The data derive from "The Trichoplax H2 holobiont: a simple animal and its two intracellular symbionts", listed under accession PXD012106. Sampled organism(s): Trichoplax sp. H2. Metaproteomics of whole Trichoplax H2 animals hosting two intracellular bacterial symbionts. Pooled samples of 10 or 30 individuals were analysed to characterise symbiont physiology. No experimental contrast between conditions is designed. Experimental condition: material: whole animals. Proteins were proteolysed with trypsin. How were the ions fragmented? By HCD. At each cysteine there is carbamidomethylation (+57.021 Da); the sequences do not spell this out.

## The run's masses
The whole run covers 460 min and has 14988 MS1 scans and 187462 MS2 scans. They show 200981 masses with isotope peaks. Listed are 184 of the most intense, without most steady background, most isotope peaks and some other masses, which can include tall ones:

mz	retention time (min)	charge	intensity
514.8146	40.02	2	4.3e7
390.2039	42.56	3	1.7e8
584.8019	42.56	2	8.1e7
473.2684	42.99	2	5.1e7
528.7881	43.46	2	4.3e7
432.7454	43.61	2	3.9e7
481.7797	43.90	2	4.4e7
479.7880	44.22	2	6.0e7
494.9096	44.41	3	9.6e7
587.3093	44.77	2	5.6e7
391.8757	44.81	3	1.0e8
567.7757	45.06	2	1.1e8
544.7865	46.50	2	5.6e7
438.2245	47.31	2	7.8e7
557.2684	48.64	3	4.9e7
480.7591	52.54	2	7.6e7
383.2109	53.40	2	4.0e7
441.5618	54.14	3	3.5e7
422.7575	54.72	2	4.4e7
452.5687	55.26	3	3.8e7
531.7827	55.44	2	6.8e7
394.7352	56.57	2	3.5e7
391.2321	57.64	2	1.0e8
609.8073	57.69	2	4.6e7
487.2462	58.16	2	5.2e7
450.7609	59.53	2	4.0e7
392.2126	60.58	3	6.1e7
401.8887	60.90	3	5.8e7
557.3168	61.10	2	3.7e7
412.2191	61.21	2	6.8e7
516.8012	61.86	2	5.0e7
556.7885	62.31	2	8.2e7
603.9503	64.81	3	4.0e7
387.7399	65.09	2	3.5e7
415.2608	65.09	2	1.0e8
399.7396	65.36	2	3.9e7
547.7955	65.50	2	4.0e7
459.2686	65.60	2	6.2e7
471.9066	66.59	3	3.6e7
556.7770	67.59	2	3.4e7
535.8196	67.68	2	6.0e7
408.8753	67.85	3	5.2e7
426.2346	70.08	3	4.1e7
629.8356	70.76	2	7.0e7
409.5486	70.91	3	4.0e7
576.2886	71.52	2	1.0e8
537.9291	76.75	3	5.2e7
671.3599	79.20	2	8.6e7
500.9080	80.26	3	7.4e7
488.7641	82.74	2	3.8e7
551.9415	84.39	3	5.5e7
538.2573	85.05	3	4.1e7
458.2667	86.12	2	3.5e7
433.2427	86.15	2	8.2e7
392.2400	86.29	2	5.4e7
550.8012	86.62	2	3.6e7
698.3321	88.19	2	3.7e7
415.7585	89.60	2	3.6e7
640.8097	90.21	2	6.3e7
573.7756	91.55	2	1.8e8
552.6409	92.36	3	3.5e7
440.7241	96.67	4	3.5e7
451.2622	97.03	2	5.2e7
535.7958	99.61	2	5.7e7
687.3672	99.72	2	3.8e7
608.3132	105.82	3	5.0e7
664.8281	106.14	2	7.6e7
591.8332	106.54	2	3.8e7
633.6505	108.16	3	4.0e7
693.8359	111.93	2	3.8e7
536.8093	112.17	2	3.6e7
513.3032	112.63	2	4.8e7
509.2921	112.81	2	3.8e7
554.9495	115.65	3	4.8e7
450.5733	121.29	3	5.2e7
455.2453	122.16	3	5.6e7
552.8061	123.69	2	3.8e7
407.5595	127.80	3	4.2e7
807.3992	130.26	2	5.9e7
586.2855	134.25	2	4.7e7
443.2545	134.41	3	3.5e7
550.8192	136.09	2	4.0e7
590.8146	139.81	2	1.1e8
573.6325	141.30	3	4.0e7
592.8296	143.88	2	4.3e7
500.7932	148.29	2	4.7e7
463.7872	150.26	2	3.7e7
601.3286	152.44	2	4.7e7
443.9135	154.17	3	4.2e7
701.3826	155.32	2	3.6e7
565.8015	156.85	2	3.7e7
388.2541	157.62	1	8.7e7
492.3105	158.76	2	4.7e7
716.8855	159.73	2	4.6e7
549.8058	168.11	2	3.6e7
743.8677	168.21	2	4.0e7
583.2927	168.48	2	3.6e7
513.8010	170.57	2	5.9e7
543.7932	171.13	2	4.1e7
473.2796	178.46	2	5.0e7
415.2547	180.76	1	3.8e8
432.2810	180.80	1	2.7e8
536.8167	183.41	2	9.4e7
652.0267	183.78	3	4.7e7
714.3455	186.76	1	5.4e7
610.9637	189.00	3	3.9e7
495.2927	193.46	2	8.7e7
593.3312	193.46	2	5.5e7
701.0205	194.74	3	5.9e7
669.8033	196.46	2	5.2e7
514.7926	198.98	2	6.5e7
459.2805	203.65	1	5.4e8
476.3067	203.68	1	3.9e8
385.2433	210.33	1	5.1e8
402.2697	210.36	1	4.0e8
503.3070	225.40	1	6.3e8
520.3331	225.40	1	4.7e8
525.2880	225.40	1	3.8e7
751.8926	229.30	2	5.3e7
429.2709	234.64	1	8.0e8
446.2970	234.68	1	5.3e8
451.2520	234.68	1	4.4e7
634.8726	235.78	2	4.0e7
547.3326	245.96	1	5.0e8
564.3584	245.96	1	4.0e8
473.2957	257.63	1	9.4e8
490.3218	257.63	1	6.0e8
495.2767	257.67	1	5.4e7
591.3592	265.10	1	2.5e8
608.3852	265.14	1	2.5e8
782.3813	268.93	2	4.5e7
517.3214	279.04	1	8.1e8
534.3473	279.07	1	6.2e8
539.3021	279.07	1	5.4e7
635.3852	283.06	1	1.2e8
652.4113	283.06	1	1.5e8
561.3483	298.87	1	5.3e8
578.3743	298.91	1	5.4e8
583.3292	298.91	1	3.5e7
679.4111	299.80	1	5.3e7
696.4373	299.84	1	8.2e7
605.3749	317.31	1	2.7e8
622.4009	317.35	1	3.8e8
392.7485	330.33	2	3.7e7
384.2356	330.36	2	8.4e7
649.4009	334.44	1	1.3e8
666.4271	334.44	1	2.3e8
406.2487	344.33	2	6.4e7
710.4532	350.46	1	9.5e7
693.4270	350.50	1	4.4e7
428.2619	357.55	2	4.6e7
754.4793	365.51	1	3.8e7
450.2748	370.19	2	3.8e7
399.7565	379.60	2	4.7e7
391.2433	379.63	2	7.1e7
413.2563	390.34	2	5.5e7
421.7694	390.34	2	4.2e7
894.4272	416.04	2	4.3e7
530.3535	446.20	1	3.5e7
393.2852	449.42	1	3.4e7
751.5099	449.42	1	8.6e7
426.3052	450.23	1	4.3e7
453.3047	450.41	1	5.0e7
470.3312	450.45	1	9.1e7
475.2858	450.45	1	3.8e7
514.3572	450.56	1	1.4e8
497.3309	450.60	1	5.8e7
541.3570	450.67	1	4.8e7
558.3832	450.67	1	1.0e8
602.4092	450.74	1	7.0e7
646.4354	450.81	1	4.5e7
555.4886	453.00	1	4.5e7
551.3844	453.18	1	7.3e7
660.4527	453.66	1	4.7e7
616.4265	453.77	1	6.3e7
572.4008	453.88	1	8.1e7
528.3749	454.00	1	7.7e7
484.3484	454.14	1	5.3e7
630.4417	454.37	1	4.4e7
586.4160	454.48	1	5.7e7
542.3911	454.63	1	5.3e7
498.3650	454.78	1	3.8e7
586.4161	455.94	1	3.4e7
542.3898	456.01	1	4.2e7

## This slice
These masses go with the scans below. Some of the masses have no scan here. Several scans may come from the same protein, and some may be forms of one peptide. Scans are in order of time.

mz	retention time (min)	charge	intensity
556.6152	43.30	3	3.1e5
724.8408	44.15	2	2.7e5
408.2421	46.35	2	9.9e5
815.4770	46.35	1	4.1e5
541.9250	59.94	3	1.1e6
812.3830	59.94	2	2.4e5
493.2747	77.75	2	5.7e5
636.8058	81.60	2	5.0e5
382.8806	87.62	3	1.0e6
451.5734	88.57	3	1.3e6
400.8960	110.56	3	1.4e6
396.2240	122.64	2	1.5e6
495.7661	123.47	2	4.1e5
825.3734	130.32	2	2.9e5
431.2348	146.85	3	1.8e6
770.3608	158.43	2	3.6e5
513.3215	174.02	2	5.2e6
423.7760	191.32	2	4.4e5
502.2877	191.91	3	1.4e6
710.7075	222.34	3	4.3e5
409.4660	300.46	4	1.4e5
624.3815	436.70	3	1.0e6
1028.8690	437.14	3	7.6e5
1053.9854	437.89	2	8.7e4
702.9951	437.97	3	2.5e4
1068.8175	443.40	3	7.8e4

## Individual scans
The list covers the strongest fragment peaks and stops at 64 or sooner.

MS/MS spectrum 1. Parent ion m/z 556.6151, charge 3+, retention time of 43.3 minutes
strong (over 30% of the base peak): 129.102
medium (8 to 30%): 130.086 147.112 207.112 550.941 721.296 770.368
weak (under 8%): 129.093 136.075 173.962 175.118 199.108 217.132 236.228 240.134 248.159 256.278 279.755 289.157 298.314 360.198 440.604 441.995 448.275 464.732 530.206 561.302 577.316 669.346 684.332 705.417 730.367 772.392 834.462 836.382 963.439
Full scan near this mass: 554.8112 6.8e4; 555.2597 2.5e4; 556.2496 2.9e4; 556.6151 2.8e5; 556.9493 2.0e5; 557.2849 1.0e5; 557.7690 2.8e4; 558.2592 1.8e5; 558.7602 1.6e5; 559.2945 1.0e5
Assignment: KSDTDSSIEKETVTK
Assignment confidence: near certain
Competing matches: none in contention
Source protein: PHD-type domain-containing protein (TRIADDRAFT_64161, B3S4E5, Trichoplax adhaerens)
Interpreted peaks:
ion	m/z
y1-H2O	129.102
y1-NH3	130.086
y1	147.112
b2-NH3	199.108
y2	248.159
y5++	289.157
y4	448.275
b5-NH3	530.206
precursor-NH3+++	550.941
y10++	561.302
y5	577.316
y12++	669.346
y6	705.417
b7	721.296
y14++	770.368
y7	834.462
b9	963.439

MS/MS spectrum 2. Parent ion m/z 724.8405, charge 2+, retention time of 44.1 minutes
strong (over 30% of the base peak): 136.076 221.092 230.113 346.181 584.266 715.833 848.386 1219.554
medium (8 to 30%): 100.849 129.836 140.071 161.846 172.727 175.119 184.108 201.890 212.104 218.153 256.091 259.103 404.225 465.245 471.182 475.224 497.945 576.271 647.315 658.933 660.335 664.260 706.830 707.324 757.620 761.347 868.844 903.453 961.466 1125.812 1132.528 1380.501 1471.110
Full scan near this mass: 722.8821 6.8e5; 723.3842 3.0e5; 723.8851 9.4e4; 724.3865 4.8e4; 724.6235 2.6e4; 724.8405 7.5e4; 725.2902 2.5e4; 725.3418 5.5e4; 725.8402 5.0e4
Assignment: QTSGNLSNATEGNR
Assignment confidence: near certain
Competing matches: none in contention
Source protein: PHD-type domain-containing protein (TRIADDRAFT_64161, B3S4E5, Trichoplax adhaerens)
Interpreted peaks:
ion	m/z
y1	175.119
b2-H2O	212.104
b2	230.113
int SGN	259.103
y3	346.181
b5-NH3	471.182
y4	475.224
y5	576.271
b6-NH3	584.266
precursor-H2O++	715.833
y7	761.347
y8	848.386
y9	961.466
y11	1132.528
y12	1219.554

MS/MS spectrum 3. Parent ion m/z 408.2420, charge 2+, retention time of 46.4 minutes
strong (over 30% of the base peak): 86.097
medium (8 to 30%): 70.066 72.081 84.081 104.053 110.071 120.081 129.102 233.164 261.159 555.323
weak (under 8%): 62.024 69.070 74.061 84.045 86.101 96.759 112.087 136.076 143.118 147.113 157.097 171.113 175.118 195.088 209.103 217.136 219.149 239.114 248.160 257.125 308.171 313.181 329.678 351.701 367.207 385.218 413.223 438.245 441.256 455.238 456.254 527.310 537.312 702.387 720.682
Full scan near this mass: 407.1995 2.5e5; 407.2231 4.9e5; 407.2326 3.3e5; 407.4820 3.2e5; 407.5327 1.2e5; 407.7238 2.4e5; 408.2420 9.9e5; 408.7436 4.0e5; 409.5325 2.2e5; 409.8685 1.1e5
Assignment: IFVAHTK
Assignment confidence: near certain
Competing matches: none in contention
Source protein: Glutathione S-transferase omega (TRIADDRAFT_16556, B3SDJ9, Trichoplax adhaerens)
Interpreted peaks:
ion	m/z
V immonium	72.081
T immonium	74.061
K-NH3 immonium	84.081
L/I immonium	86.097
H immonium	110.071
F immonium	120.081
y1-H2O	129.102
int VA-CO	143.118
y1	147.113
int VA	171.113
int AH	209.103
a2	233.164
int HT	239.114
y2	248.160
b2	261.159
int VAH	308.171
y6++	351.701
y3-H2O	367.207
y3	385.218
y4-H2O	438.245
int FVAH	455.238
y4	456.254
y5-H2O	537.312
y5	555.323
y6	702.387

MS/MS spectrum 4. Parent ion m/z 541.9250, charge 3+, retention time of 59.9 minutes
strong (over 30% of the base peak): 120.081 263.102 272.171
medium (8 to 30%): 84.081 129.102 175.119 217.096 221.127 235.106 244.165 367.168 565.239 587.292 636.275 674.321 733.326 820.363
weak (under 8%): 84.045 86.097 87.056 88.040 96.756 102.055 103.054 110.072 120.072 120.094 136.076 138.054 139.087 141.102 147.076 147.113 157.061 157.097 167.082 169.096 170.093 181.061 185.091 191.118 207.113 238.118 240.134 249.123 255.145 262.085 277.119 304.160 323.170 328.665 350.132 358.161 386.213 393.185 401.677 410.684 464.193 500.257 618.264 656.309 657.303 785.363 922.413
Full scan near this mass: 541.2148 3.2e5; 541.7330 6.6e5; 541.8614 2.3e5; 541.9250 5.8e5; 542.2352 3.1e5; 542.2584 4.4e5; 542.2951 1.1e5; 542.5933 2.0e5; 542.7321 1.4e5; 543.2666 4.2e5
Assignment: EKEDTVTFSSNNPR
Assignment confidence: very likely
Competing matches: none in contention
Source protein: Large ribosomal subunit protein uL1 (TRIADDRAFT_55847, B3RW11, Trichoplax adhaerens)
Interpreted peaks:
ion	m/z
E-H2O immonium	84.045
K-NH3 immonium	84.081
N immonium	87.056
D immonium	88.040
a1	102.055
F immonium	120.081
y1	175.119
b3-H2O++	185.091
b2-H2O	240.134
y2-NH3	255.145
y2	272.171
y3	386.213
b7-H2O++	393.185
y4	500.257
y5	587.292
y6-H2O	656.309
y6	674.321
b7-H2O	785.363
Further peaks fit a co-eluting peptide: FDSPATCER [z=2] - b2 263.102, y2 304.160, b3 350.132, y3 464.193, y4 565.239, y5 636.275, y6 733.326, y7 820.363

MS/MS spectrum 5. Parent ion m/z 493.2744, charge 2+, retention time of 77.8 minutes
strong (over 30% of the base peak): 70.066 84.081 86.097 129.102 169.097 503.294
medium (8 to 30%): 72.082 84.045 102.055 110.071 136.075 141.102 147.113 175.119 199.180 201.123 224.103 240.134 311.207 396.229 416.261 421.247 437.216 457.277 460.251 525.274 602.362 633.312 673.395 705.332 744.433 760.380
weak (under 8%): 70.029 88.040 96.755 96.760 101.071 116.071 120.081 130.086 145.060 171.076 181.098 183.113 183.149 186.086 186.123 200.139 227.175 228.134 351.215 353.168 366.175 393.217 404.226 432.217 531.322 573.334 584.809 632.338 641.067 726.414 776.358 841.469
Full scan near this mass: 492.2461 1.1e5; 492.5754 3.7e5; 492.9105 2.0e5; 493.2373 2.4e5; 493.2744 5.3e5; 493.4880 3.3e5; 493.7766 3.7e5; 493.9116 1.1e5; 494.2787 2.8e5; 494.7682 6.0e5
Assignment: GSPAAVSGLAR
Assignment confidence: near certain
Competing matches: none in contention
Source protein: Mortality factor 4-like protein 1 (TRIADDRAFT_60384, B3S828, Trichoplax adhaerens)
Interpreted peaks:
ion	m/z
P immonium	70.066
V immonium	72.082
L/I immonium	86.097
int PA-CO	141.102
b2	145.060
int PA	169.097
y1	175.119
b3-H2O	224.103
int PAA	240.134
b5-H2O	366.175
y4	416.261
y9++	421.247
y5	503.294
y6	602.362
y7	673.395
y8	744.433

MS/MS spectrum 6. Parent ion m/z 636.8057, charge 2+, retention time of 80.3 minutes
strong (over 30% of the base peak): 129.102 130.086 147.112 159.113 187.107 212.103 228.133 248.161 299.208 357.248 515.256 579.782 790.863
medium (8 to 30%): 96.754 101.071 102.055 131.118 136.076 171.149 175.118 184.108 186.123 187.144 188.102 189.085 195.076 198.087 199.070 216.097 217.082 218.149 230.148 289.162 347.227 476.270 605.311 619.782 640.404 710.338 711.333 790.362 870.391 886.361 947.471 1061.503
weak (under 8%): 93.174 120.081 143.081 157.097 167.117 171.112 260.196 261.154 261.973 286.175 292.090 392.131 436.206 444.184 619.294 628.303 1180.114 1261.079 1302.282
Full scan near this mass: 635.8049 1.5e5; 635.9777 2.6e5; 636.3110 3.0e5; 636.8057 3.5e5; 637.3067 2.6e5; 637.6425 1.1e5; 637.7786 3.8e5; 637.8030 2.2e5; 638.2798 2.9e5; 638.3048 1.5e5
Assignment: NPNDNLEEVTK
Assignment confidence: near certain
Competing matches: none in contention
Source protein: Glutathione S-transferase omega (TRIADDRAFT_16556, B3SDJ9, Trichoplax adhaerens)
Interpreted peaks:
ion	m/z
E immonium	102.055
y1-H2O	129.102
y1-NH3	130.086
y1	147.112
a2	184.108
b2-NH3	195.076
b2	212.103
y2-H2O	230.148
y2	248.161
y3	347.227
y4	476.270
y10++	579.782
y5	605.311
y8	947.471
y9	1061.503

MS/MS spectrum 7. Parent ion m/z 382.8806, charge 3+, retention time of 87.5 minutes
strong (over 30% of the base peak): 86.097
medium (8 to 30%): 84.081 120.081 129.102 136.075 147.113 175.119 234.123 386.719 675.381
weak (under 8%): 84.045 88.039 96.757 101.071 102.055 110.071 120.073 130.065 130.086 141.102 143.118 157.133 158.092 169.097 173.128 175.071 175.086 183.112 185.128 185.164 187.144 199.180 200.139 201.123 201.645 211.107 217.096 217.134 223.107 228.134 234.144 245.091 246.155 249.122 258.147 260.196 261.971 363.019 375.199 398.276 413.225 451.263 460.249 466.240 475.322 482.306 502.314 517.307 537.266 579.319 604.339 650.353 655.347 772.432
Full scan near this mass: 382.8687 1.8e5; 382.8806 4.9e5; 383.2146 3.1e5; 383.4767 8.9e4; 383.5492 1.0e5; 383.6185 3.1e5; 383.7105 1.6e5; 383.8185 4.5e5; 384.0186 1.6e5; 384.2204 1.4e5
Assignment: LNFPASDVKR
Assignment confidence: near certain
Competing matches: none in contention
Source protein: Large ribosomal subunit protein uL1 (TRIADDRAFT_55847, B3RW11, Trichoplax adhaerens)
Interpreted peaks:
ion	m/z
K-NH3 immonium	84.081
L/I immonium	86.097
D immonium	88.039
F immonium	120.081
int PA-CO	141.102
y1-NH3	158.092
int PA	169.097
y1	175.119
a2	200.139
y3++	201.645
b2-NH3	211.107
b2	228.134
y7+++	258.147
b3	375.199
y7++	386.719
y8++	460.249
y4	517.307
y5	604.339
y6	675.381
y7	772.432

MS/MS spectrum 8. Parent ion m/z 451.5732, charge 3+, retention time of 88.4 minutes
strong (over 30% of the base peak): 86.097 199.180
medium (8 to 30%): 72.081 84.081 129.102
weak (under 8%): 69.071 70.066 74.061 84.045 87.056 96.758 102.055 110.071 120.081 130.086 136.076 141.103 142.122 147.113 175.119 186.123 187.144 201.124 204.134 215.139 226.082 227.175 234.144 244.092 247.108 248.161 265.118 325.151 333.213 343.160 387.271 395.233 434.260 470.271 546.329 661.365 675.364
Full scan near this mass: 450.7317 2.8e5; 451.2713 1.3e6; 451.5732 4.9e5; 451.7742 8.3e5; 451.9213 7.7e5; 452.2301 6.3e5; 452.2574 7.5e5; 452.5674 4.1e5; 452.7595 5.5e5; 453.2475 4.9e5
Assignment: TVQFNDTLTVSK
Assignment confidence: likely
Competing matches: none in contention
Source protein: PDZ domain-containing protein (TRIADDRAFT_54453, B3RS29, Trichoplax adhaerens), if the peptide is right
Interpreted peaks:
ion	m/z
V immonium	72.081
y1++	74.061
Q-NH3 immonium	84.045
K-NH3 immonium	84.081
L/I immonium	86.097
N immonium	87.056
F immonium	120.081
y1-H2O	129.102
y1-NH3	130.086
y1	147.113
int TL-CO	187.144
b2	201.124
int TL	215.139
y2	234.144
y3	333.213
y4	434.260

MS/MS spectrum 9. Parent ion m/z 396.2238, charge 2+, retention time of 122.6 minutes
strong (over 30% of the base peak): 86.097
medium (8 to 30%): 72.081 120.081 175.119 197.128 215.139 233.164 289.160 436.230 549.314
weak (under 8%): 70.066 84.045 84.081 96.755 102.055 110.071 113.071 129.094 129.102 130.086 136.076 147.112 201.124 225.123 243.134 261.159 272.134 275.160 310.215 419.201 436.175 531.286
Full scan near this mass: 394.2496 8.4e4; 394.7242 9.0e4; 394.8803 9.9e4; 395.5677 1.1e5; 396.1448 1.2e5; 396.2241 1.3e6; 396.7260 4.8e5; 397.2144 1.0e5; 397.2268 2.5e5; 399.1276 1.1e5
Assignment: not identified

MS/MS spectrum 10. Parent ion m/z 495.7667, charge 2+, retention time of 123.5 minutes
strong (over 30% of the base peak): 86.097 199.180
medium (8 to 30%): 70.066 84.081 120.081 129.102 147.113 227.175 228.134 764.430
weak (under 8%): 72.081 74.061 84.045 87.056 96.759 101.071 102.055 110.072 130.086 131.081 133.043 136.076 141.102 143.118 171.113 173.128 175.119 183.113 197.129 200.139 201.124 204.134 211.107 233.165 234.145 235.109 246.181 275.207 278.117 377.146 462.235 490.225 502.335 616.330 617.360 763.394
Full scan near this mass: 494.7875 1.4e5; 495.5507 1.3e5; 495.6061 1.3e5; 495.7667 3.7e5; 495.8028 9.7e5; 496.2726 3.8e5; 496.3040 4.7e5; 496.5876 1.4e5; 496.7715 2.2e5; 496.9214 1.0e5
Assignment: LNFPASDVK
Assignment confidence: toss-up
Competing matches: none in contention
Source protein: Large ribosomal subunit protein uL1 (TRIADDRAFT_55847, B3RW11, Trichoplax adhaerens), if the peptide is right
Interpreted peaks:
ion	m/z
P immonium	70.066
V immonium	72.081
K-NH3 immonium	84.081
L/I immonium	86.097
N immonium	87.056
F immonium	120.081
y1-H2O	129.102
y1-NH3	130.086
y1	147.113
a2	200.139
b2-NH3	211.107
b2	228.134
y2	246.181
y6	616.330
y7	763.394

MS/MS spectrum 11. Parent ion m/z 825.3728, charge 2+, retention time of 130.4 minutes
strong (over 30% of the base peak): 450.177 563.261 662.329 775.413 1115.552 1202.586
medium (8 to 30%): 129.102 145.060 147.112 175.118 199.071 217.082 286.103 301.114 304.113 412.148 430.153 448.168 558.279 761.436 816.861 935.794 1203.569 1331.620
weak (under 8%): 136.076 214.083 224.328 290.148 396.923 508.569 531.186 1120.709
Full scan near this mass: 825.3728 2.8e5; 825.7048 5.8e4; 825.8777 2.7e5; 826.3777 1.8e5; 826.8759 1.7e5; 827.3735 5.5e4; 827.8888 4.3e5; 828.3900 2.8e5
Assignment: SGSSESPNEIVLCDR
Assignment confidence: near certain
Competing matches: none in contention
Source protein: PHD-type domain-containing protein (TRIADDRAFT_64161, B3S4E5, Trichoplax adhaerens)
Interpreted peaks:
ion	m/z
b2	145.060
y1	175.118
int SE-H2O	199.071
b3-H2O	214.083
int SE	217.082
int SSE-H2O	286.103
y2	290.148
b4-H2O	301.114
int SSE	304.113
b5-H2O	430.153
b5	448.168
y3	450.177
y9++	558.279
y4	563.261
y5	662.329
y6	775.413
precursor-NH3++	816.861
y9	1115.552
y10	1202.586
y11	1331.620

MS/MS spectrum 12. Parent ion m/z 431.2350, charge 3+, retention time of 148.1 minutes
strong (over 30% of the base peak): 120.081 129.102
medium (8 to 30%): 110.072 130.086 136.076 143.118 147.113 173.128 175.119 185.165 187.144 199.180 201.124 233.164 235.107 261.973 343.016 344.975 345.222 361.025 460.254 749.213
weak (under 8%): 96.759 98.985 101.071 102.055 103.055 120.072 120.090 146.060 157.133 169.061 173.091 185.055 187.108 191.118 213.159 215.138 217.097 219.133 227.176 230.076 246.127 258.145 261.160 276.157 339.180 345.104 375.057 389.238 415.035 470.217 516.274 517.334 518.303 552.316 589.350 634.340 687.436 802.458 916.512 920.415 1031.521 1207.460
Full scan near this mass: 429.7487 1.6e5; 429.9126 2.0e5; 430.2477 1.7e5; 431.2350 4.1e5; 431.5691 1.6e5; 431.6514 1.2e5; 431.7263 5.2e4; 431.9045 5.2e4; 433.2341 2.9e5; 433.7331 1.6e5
Assignment: LFDNDGLKLEK
Assignment confidence: near certain
Competing matches: none in contention
Source protein: Uncharacterized protein (TRIADDRAFT_60766, B3S8W4, Trichoplax adhaerens)
Interpreted peaks:
ion	m/z
E immonium	102.055
F immonium	120.081
y1-H2O	129.102
y1-NH3	130.086
y1	147.113
a2	233.164
y2-H2O	258.145
b2	261.160
y2	276.157
int DND	345.104
y3	389.238
y9++	516.274
y4	517.334
y6	687.436
y7	802.458
y8	916.512
y9	1031.521

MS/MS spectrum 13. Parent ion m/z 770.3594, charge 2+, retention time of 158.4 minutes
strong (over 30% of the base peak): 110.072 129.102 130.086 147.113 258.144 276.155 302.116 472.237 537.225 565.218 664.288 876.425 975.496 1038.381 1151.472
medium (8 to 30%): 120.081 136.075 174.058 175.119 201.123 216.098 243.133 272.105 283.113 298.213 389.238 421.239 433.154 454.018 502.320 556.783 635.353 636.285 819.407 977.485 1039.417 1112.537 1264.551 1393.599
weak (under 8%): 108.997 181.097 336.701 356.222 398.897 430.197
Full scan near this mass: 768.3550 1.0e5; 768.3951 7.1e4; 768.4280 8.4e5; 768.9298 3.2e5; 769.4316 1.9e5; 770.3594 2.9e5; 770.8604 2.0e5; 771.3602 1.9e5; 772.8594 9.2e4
Assignment: CGVQ[Ammonia-loss]HVGSDDLIEK
Assignment confidence: likely
Competing matches: none in contention
Source protein: Large ribosomal subunit protein uL1 (TRIADDRAFT_55847, B3RW11, Trichoplax adhaerens), if the peptide is right
Interpreted peaks:
ion	m/z
H immonium	110.072
y1-H2O	129.102
y1-NH3	130.086
y1	147.113
int IE	243.133
y2-H2O	258.144
y2	276.155
y3	389.238
y4	502.320
a5	537.225
y10++	556.783
b5	565.218
a6	636.285
b6	664.288
y7	819.407
y8	876.425
y9	975.496
b10	1038.381
y10	1112.537
b11	1151.472
b12	1264.551
b13	1393.599

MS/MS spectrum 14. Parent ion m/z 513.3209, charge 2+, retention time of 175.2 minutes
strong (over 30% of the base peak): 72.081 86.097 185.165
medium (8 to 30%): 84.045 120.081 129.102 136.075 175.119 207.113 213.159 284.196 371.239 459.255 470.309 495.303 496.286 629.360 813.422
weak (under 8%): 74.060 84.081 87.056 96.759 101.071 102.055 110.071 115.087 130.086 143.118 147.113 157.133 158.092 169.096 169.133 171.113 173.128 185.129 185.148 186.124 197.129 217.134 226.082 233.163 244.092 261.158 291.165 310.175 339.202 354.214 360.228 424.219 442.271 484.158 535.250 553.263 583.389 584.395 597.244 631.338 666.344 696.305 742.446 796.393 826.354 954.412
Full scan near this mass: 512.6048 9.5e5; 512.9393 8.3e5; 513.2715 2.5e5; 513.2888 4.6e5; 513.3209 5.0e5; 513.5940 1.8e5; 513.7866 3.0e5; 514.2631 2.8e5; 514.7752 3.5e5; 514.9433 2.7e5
Assignment: VLALGLPASGK
Assignment confidence: near certain
Competing matches: none in contention
Source protein: Uncharacterized protein (TRIADDRAFT_60766, B3S8W4, Trichoplax adhaerens)
Interpreted peaks:
ion	m/z
V immonium	72.081
K-NH3 immonium	84.081
L/I immonium	86.097
y1-H2O	129.102
y1-NH3	130.086
int LG-CO	143.118
y1	147.113
int LA-CO	157.133
int PA	169.096
int LG	171.113
int LA	185.129
a2	185.165
y2-H2O	186.124
b2	213.159
b3	284.196
y3	291.165
int GLPA	339.202
y5	459.255
y7	629.360
y8	742.446

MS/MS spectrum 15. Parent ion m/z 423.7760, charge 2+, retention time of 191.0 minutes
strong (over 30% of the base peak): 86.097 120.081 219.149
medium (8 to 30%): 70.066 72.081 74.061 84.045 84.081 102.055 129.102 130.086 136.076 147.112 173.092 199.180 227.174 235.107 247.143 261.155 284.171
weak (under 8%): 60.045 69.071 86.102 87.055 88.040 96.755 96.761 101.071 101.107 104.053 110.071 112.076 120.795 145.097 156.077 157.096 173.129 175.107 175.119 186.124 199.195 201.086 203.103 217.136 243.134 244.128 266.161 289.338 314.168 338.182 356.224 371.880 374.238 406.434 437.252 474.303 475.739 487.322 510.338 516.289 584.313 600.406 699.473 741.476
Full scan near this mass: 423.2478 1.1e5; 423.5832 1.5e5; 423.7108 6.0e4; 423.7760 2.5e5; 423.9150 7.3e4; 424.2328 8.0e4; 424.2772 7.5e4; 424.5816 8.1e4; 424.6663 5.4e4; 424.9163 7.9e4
Assignment: FVLLLNK
Assignment confidence: very likely
Competing matches: none in contention
Source protein: Uncharacterized protein (TRIADDRAFT_60766, B3S8W4, Trichoplax adhaerens)
Interpreted peaks:
ion	m/z
V immonium	72.081
K-NH3 immonium	84.081
L/I immonium	86.097
N immonium	87.055
K immonium	101.107
F immonium	120.081
y1-H2O	129.102
y1-NH3	130.086
y1	147.112
int LL-CO	199.180
a2	219.149
int LL	227.174
y2-NH3	244.128
b2	247.143
y2	261.155
y3	374.238
y4	487.322
y5	600.406
y6	699.473

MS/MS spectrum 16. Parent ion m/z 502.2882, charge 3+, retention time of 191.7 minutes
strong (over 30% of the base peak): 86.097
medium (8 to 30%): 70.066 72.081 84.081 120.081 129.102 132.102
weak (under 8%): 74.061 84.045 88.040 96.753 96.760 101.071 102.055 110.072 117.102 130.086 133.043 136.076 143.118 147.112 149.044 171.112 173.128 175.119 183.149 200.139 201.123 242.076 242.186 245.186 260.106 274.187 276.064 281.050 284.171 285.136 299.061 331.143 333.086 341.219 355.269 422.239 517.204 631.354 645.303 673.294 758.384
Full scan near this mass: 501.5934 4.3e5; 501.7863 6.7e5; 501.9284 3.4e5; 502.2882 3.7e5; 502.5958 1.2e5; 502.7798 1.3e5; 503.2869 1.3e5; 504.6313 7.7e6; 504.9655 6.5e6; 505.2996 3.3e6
Assignment: no confident match

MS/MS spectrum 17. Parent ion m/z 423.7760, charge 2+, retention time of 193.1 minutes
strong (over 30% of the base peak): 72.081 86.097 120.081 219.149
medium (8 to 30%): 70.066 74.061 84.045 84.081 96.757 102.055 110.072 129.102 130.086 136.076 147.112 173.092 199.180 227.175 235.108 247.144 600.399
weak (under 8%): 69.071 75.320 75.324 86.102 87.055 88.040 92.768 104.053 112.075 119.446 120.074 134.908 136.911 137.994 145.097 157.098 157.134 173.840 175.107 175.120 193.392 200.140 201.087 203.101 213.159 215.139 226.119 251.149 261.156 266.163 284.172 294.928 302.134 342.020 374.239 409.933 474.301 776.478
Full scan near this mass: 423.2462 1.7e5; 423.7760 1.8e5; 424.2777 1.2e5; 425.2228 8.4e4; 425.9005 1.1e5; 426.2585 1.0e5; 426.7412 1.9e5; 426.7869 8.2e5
Assignment: no reliable match

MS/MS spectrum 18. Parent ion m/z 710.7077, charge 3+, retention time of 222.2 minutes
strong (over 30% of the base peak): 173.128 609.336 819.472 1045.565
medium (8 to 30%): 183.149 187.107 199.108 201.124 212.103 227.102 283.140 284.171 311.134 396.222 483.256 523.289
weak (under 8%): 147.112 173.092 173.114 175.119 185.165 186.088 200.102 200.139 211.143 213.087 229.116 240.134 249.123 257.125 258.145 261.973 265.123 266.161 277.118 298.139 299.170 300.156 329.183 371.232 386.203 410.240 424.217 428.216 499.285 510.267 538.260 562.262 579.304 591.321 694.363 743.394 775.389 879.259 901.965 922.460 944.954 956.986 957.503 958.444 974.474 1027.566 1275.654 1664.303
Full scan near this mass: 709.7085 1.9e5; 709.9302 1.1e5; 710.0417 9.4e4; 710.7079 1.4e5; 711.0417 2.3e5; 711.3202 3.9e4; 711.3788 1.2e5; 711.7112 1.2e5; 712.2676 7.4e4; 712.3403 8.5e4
Assignment: SIQGAALDVTEPEPLPLDHK
Assignment confidence: near certain
Competing matches: none in contention
Source protein: D-isomer specific 2-hydroxyacid dehydrogenase NAD-binding domain-containing protein (TRIADDRAFT_30178, B3S6L4, Trichoplax adhaerens)
Interpreted peaks:
ion	m/z
y1	147.112
a2	173.128
int PL-CO	183.149
int QG	186.088
int EP-CO	199.108
y3++	200.102
b2	201.124
int PL	211.143
int EP	227.102
int LD	229.116
int QGA	257.125
y2-H2O	266.161
y2	284.171
int IQG	299.170
int ALD	300.156
b3	329.183
b4	386.203
y7++	410.240
b6-H2O	510.267
y9++	523.289
y5-H2O	591.321
y5	609.336
y7	819.472
y18-NH3++	956.986
y9-H2O	1027.566
y9	1045.565
y11	1275.654

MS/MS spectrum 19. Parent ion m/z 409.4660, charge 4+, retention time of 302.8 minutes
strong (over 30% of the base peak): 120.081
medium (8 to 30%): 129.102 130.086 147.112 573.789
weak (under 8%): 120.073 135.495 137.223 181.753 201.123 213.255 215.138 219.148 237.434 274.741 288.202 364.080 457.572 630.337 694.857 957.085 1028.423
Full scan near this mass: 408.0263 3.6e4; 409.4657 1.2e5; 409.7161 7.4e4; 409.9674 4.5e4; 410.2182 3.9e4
Assignment: unknown

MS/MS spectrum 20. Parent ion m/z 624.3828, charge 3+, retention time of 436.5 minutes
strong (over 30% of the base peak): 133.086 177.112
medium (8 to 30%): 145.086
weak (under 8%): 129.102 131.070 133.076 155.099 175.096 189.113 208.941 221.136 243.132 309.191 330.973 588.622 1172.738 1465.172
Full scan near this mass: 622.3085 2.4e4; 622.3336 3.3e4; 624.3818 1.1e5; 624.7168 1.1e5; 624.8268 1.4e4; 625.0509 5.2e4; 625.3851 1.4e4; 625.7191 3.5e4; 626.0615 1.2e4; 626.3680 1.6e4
Assignment: unknown

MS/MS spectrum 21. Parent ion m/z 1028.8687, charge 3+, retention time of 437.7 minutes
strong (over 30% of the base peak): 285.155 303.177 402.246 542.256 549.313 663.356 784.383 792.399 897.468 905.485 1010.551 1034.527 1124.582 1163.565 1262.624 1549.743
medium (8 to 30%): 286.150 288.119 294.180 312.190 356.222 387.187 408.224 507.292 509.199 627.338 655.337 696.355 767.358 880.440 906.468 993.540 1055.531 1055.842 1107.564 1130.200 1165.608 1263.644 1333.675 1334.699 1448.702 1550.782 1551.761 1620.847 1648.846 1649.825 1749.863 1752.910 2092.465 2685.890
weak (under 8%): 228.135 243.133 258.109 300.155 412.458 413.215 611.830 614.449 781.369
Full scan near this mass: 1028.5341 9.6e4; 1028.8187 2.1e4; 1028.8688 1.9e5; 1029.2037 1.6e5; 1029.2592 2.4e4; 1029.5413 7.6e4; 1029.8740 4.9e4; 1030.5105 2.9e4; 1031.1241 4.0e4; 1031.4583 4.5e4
Assignment: not identified

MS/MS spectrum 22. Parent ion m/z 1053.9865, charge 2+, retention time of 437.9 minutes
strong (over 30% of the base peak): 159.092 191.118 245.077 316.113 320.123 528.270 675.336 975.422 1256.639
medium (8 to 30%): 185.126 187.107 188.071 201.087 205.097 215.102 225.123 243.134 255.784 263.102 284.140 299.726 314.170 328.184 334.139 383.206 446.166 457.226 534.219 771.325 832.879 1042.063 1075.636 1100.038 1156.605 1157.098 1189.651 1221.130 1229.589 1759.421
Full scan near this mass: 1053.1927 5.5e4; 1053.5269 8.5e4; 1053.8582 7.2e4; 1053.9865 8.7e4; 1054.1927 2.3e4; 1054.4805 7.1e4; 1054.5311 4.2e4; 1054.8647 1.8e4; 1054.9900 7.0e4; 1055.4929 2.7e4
Assignment: DVLEAFITENPWVEGSDW
Assignment confidence: near certain
Competing matches: none in contention
Source protein: E3 ubiquitin-protein ligase CHIP (TRIADDRAFT_23038, B3RQJ6, Trichoplax adhaerens)
Interpreted peaks:
ion	m/z
W immonium	159.092
a2	187.107
y1	205.097
b2	215.102
int LEA	314.170
y2	320.123
b3	328.184
int PWV	383.206
y4-H2O	446.166
b4	457.226
b5	528.270
b6	675.336
y8	975.422
b11	1229.589

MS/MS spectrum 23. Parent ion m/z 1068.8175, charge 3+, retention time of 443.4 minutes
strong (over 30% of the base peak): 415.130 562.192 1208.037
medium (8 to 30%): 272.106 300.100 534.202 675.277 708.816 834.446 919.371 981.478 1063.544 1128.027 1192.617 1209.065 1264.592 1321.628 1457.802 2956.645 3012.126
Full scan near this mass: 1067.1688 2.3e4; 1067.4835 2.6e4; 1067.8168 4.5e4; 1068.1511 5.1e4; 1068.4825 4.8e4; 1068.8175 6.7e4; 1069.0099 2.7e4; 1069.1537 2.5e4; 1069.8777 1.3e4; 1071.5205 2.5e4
Assignment: not identified

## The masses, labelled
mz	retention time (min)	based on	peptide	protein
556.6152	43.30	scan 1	KSDTDSSIEKETVTK	PHD-type domain-containing protein (B3S4E5)
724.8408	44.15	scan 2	QTSGNLSNATEGNR	PHD-type domain-containing protein (B3S4E5)
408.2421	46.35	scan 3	IFVAHTK	Glutathione S-transferase omega (B3SDJ9)
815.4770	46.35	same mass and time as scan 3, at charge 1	IFVAHTK	Glutathione S-transferase omega (B3SDJ9)
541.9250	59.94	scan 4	EKEDTVTFSSNNPR	Large ribosomal subunit protein uL1 (B3RW11)
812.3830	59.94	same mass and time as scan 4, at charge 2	EKEDTVTFSSNNPR	Large ribosomal subunit protein uL1 (B3RW11)
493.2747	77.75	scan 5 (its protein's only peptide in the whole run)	GSPAAVSGLAR	Mortality factor 4-like protein 1 (B3S828) (rests on one peptide)
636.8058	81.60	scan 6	NPNDNLEEVTK	Glutathione S-transferase omega (B3SDJ9)
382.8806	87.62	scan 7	LNFPASDVKR	Large ribosomal subunit protein uL1 (B3RW11)
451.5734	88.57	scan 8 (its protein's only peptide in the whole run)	TVQFNDTLTVSK (uncertain)	PDZ domain-containing protein (B3RS29), if the peptide is right (rests on one peptide)
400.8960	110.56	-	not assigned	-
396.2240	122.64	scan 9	not assigned	-
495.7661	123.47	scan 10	LNFPASDVK (uncertain)	Large ribosomal subunit protein uL1 (B3RW11), if the peptide is right
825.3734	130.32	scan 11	SGSSESPNEIVLCDR	PHD-type domain-containing protein (B3S4E5)
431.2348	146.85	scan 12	LFDNDGLKLEK	Uncharacterized protein (B3S8W4)
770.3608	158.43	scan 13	CGVQ[Ammonia-loss]HVGSDDLIEK (uncertain)	Large ribosomal subunit protein uL1 (B3RW11), if the peptide is right
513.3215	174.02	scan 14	VLALGLPASGK	Uncharacterized protein (B3S8W4)
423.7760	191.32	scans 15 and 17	FVLLLNK	Uncharacterized protein (B3S8W4)
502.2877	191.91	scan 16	not assigned	-
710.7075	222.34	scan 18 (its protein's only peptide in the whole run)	SIQGAALDVTEPEPLPLDHK	D-isomer specific 2-hydroxyacid dehydrogenase NAD-binding domain-containing protein (B3S6L4) (rests on one peptide)
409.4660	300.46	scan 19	not assigned	-
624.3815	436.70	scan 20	not assigned	-
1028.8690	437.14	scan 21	not assigned	-
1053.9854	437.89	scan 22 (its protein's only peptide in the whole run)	DVLEAFITENPWVEGSDW	E3 ubiquitin-protein ligase CHIP (B3RQJ6) (rests on one peptide)
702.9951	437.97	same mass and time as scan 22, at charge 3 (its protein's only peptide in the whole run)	DVLEAFITENPWVEGSDW	E3 ubiquitin-protein ligase CHIP (B3RQJ6) (rests on one peptide)
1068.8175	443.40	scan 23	not assigned	-

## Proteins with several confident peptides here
- Scans 1, 2 and 11: 3 peptides of PHD-type domain-containing protein (TRIADDRAFT_64161, B3S4E5, Trichoplax adhaerens). These scans cover residues 72-86, 608-622 and 688-701 of its 913 residues.
- Scans 3 and 6: 2 peptides of Glutathione S-transferase omega (TRIADDRAFT_16556, B3SDJ9, Trichoplax adhaerens). These scans cover residues 91-97 and 110-120 of its 191 residues.
- Scans 4 and 7: 2 peptides of Large ribosomal subunit protein uL1 (TRIADDRAFT_55847, B3RW11, Trichoplax adhaerens). These scans cover residues 34-47 and 227-236 of its 271 residues. Scans 10 and 13 may belong here too.
- Scans 12, 14 and 15: 3 peptides of Uncharacterized protein (TRIADDRAFT_60766, B3S8W4, Trichoplax adhaerens). These scans cover residues 82-92, 171-181 and 184-190 of its 246 residues.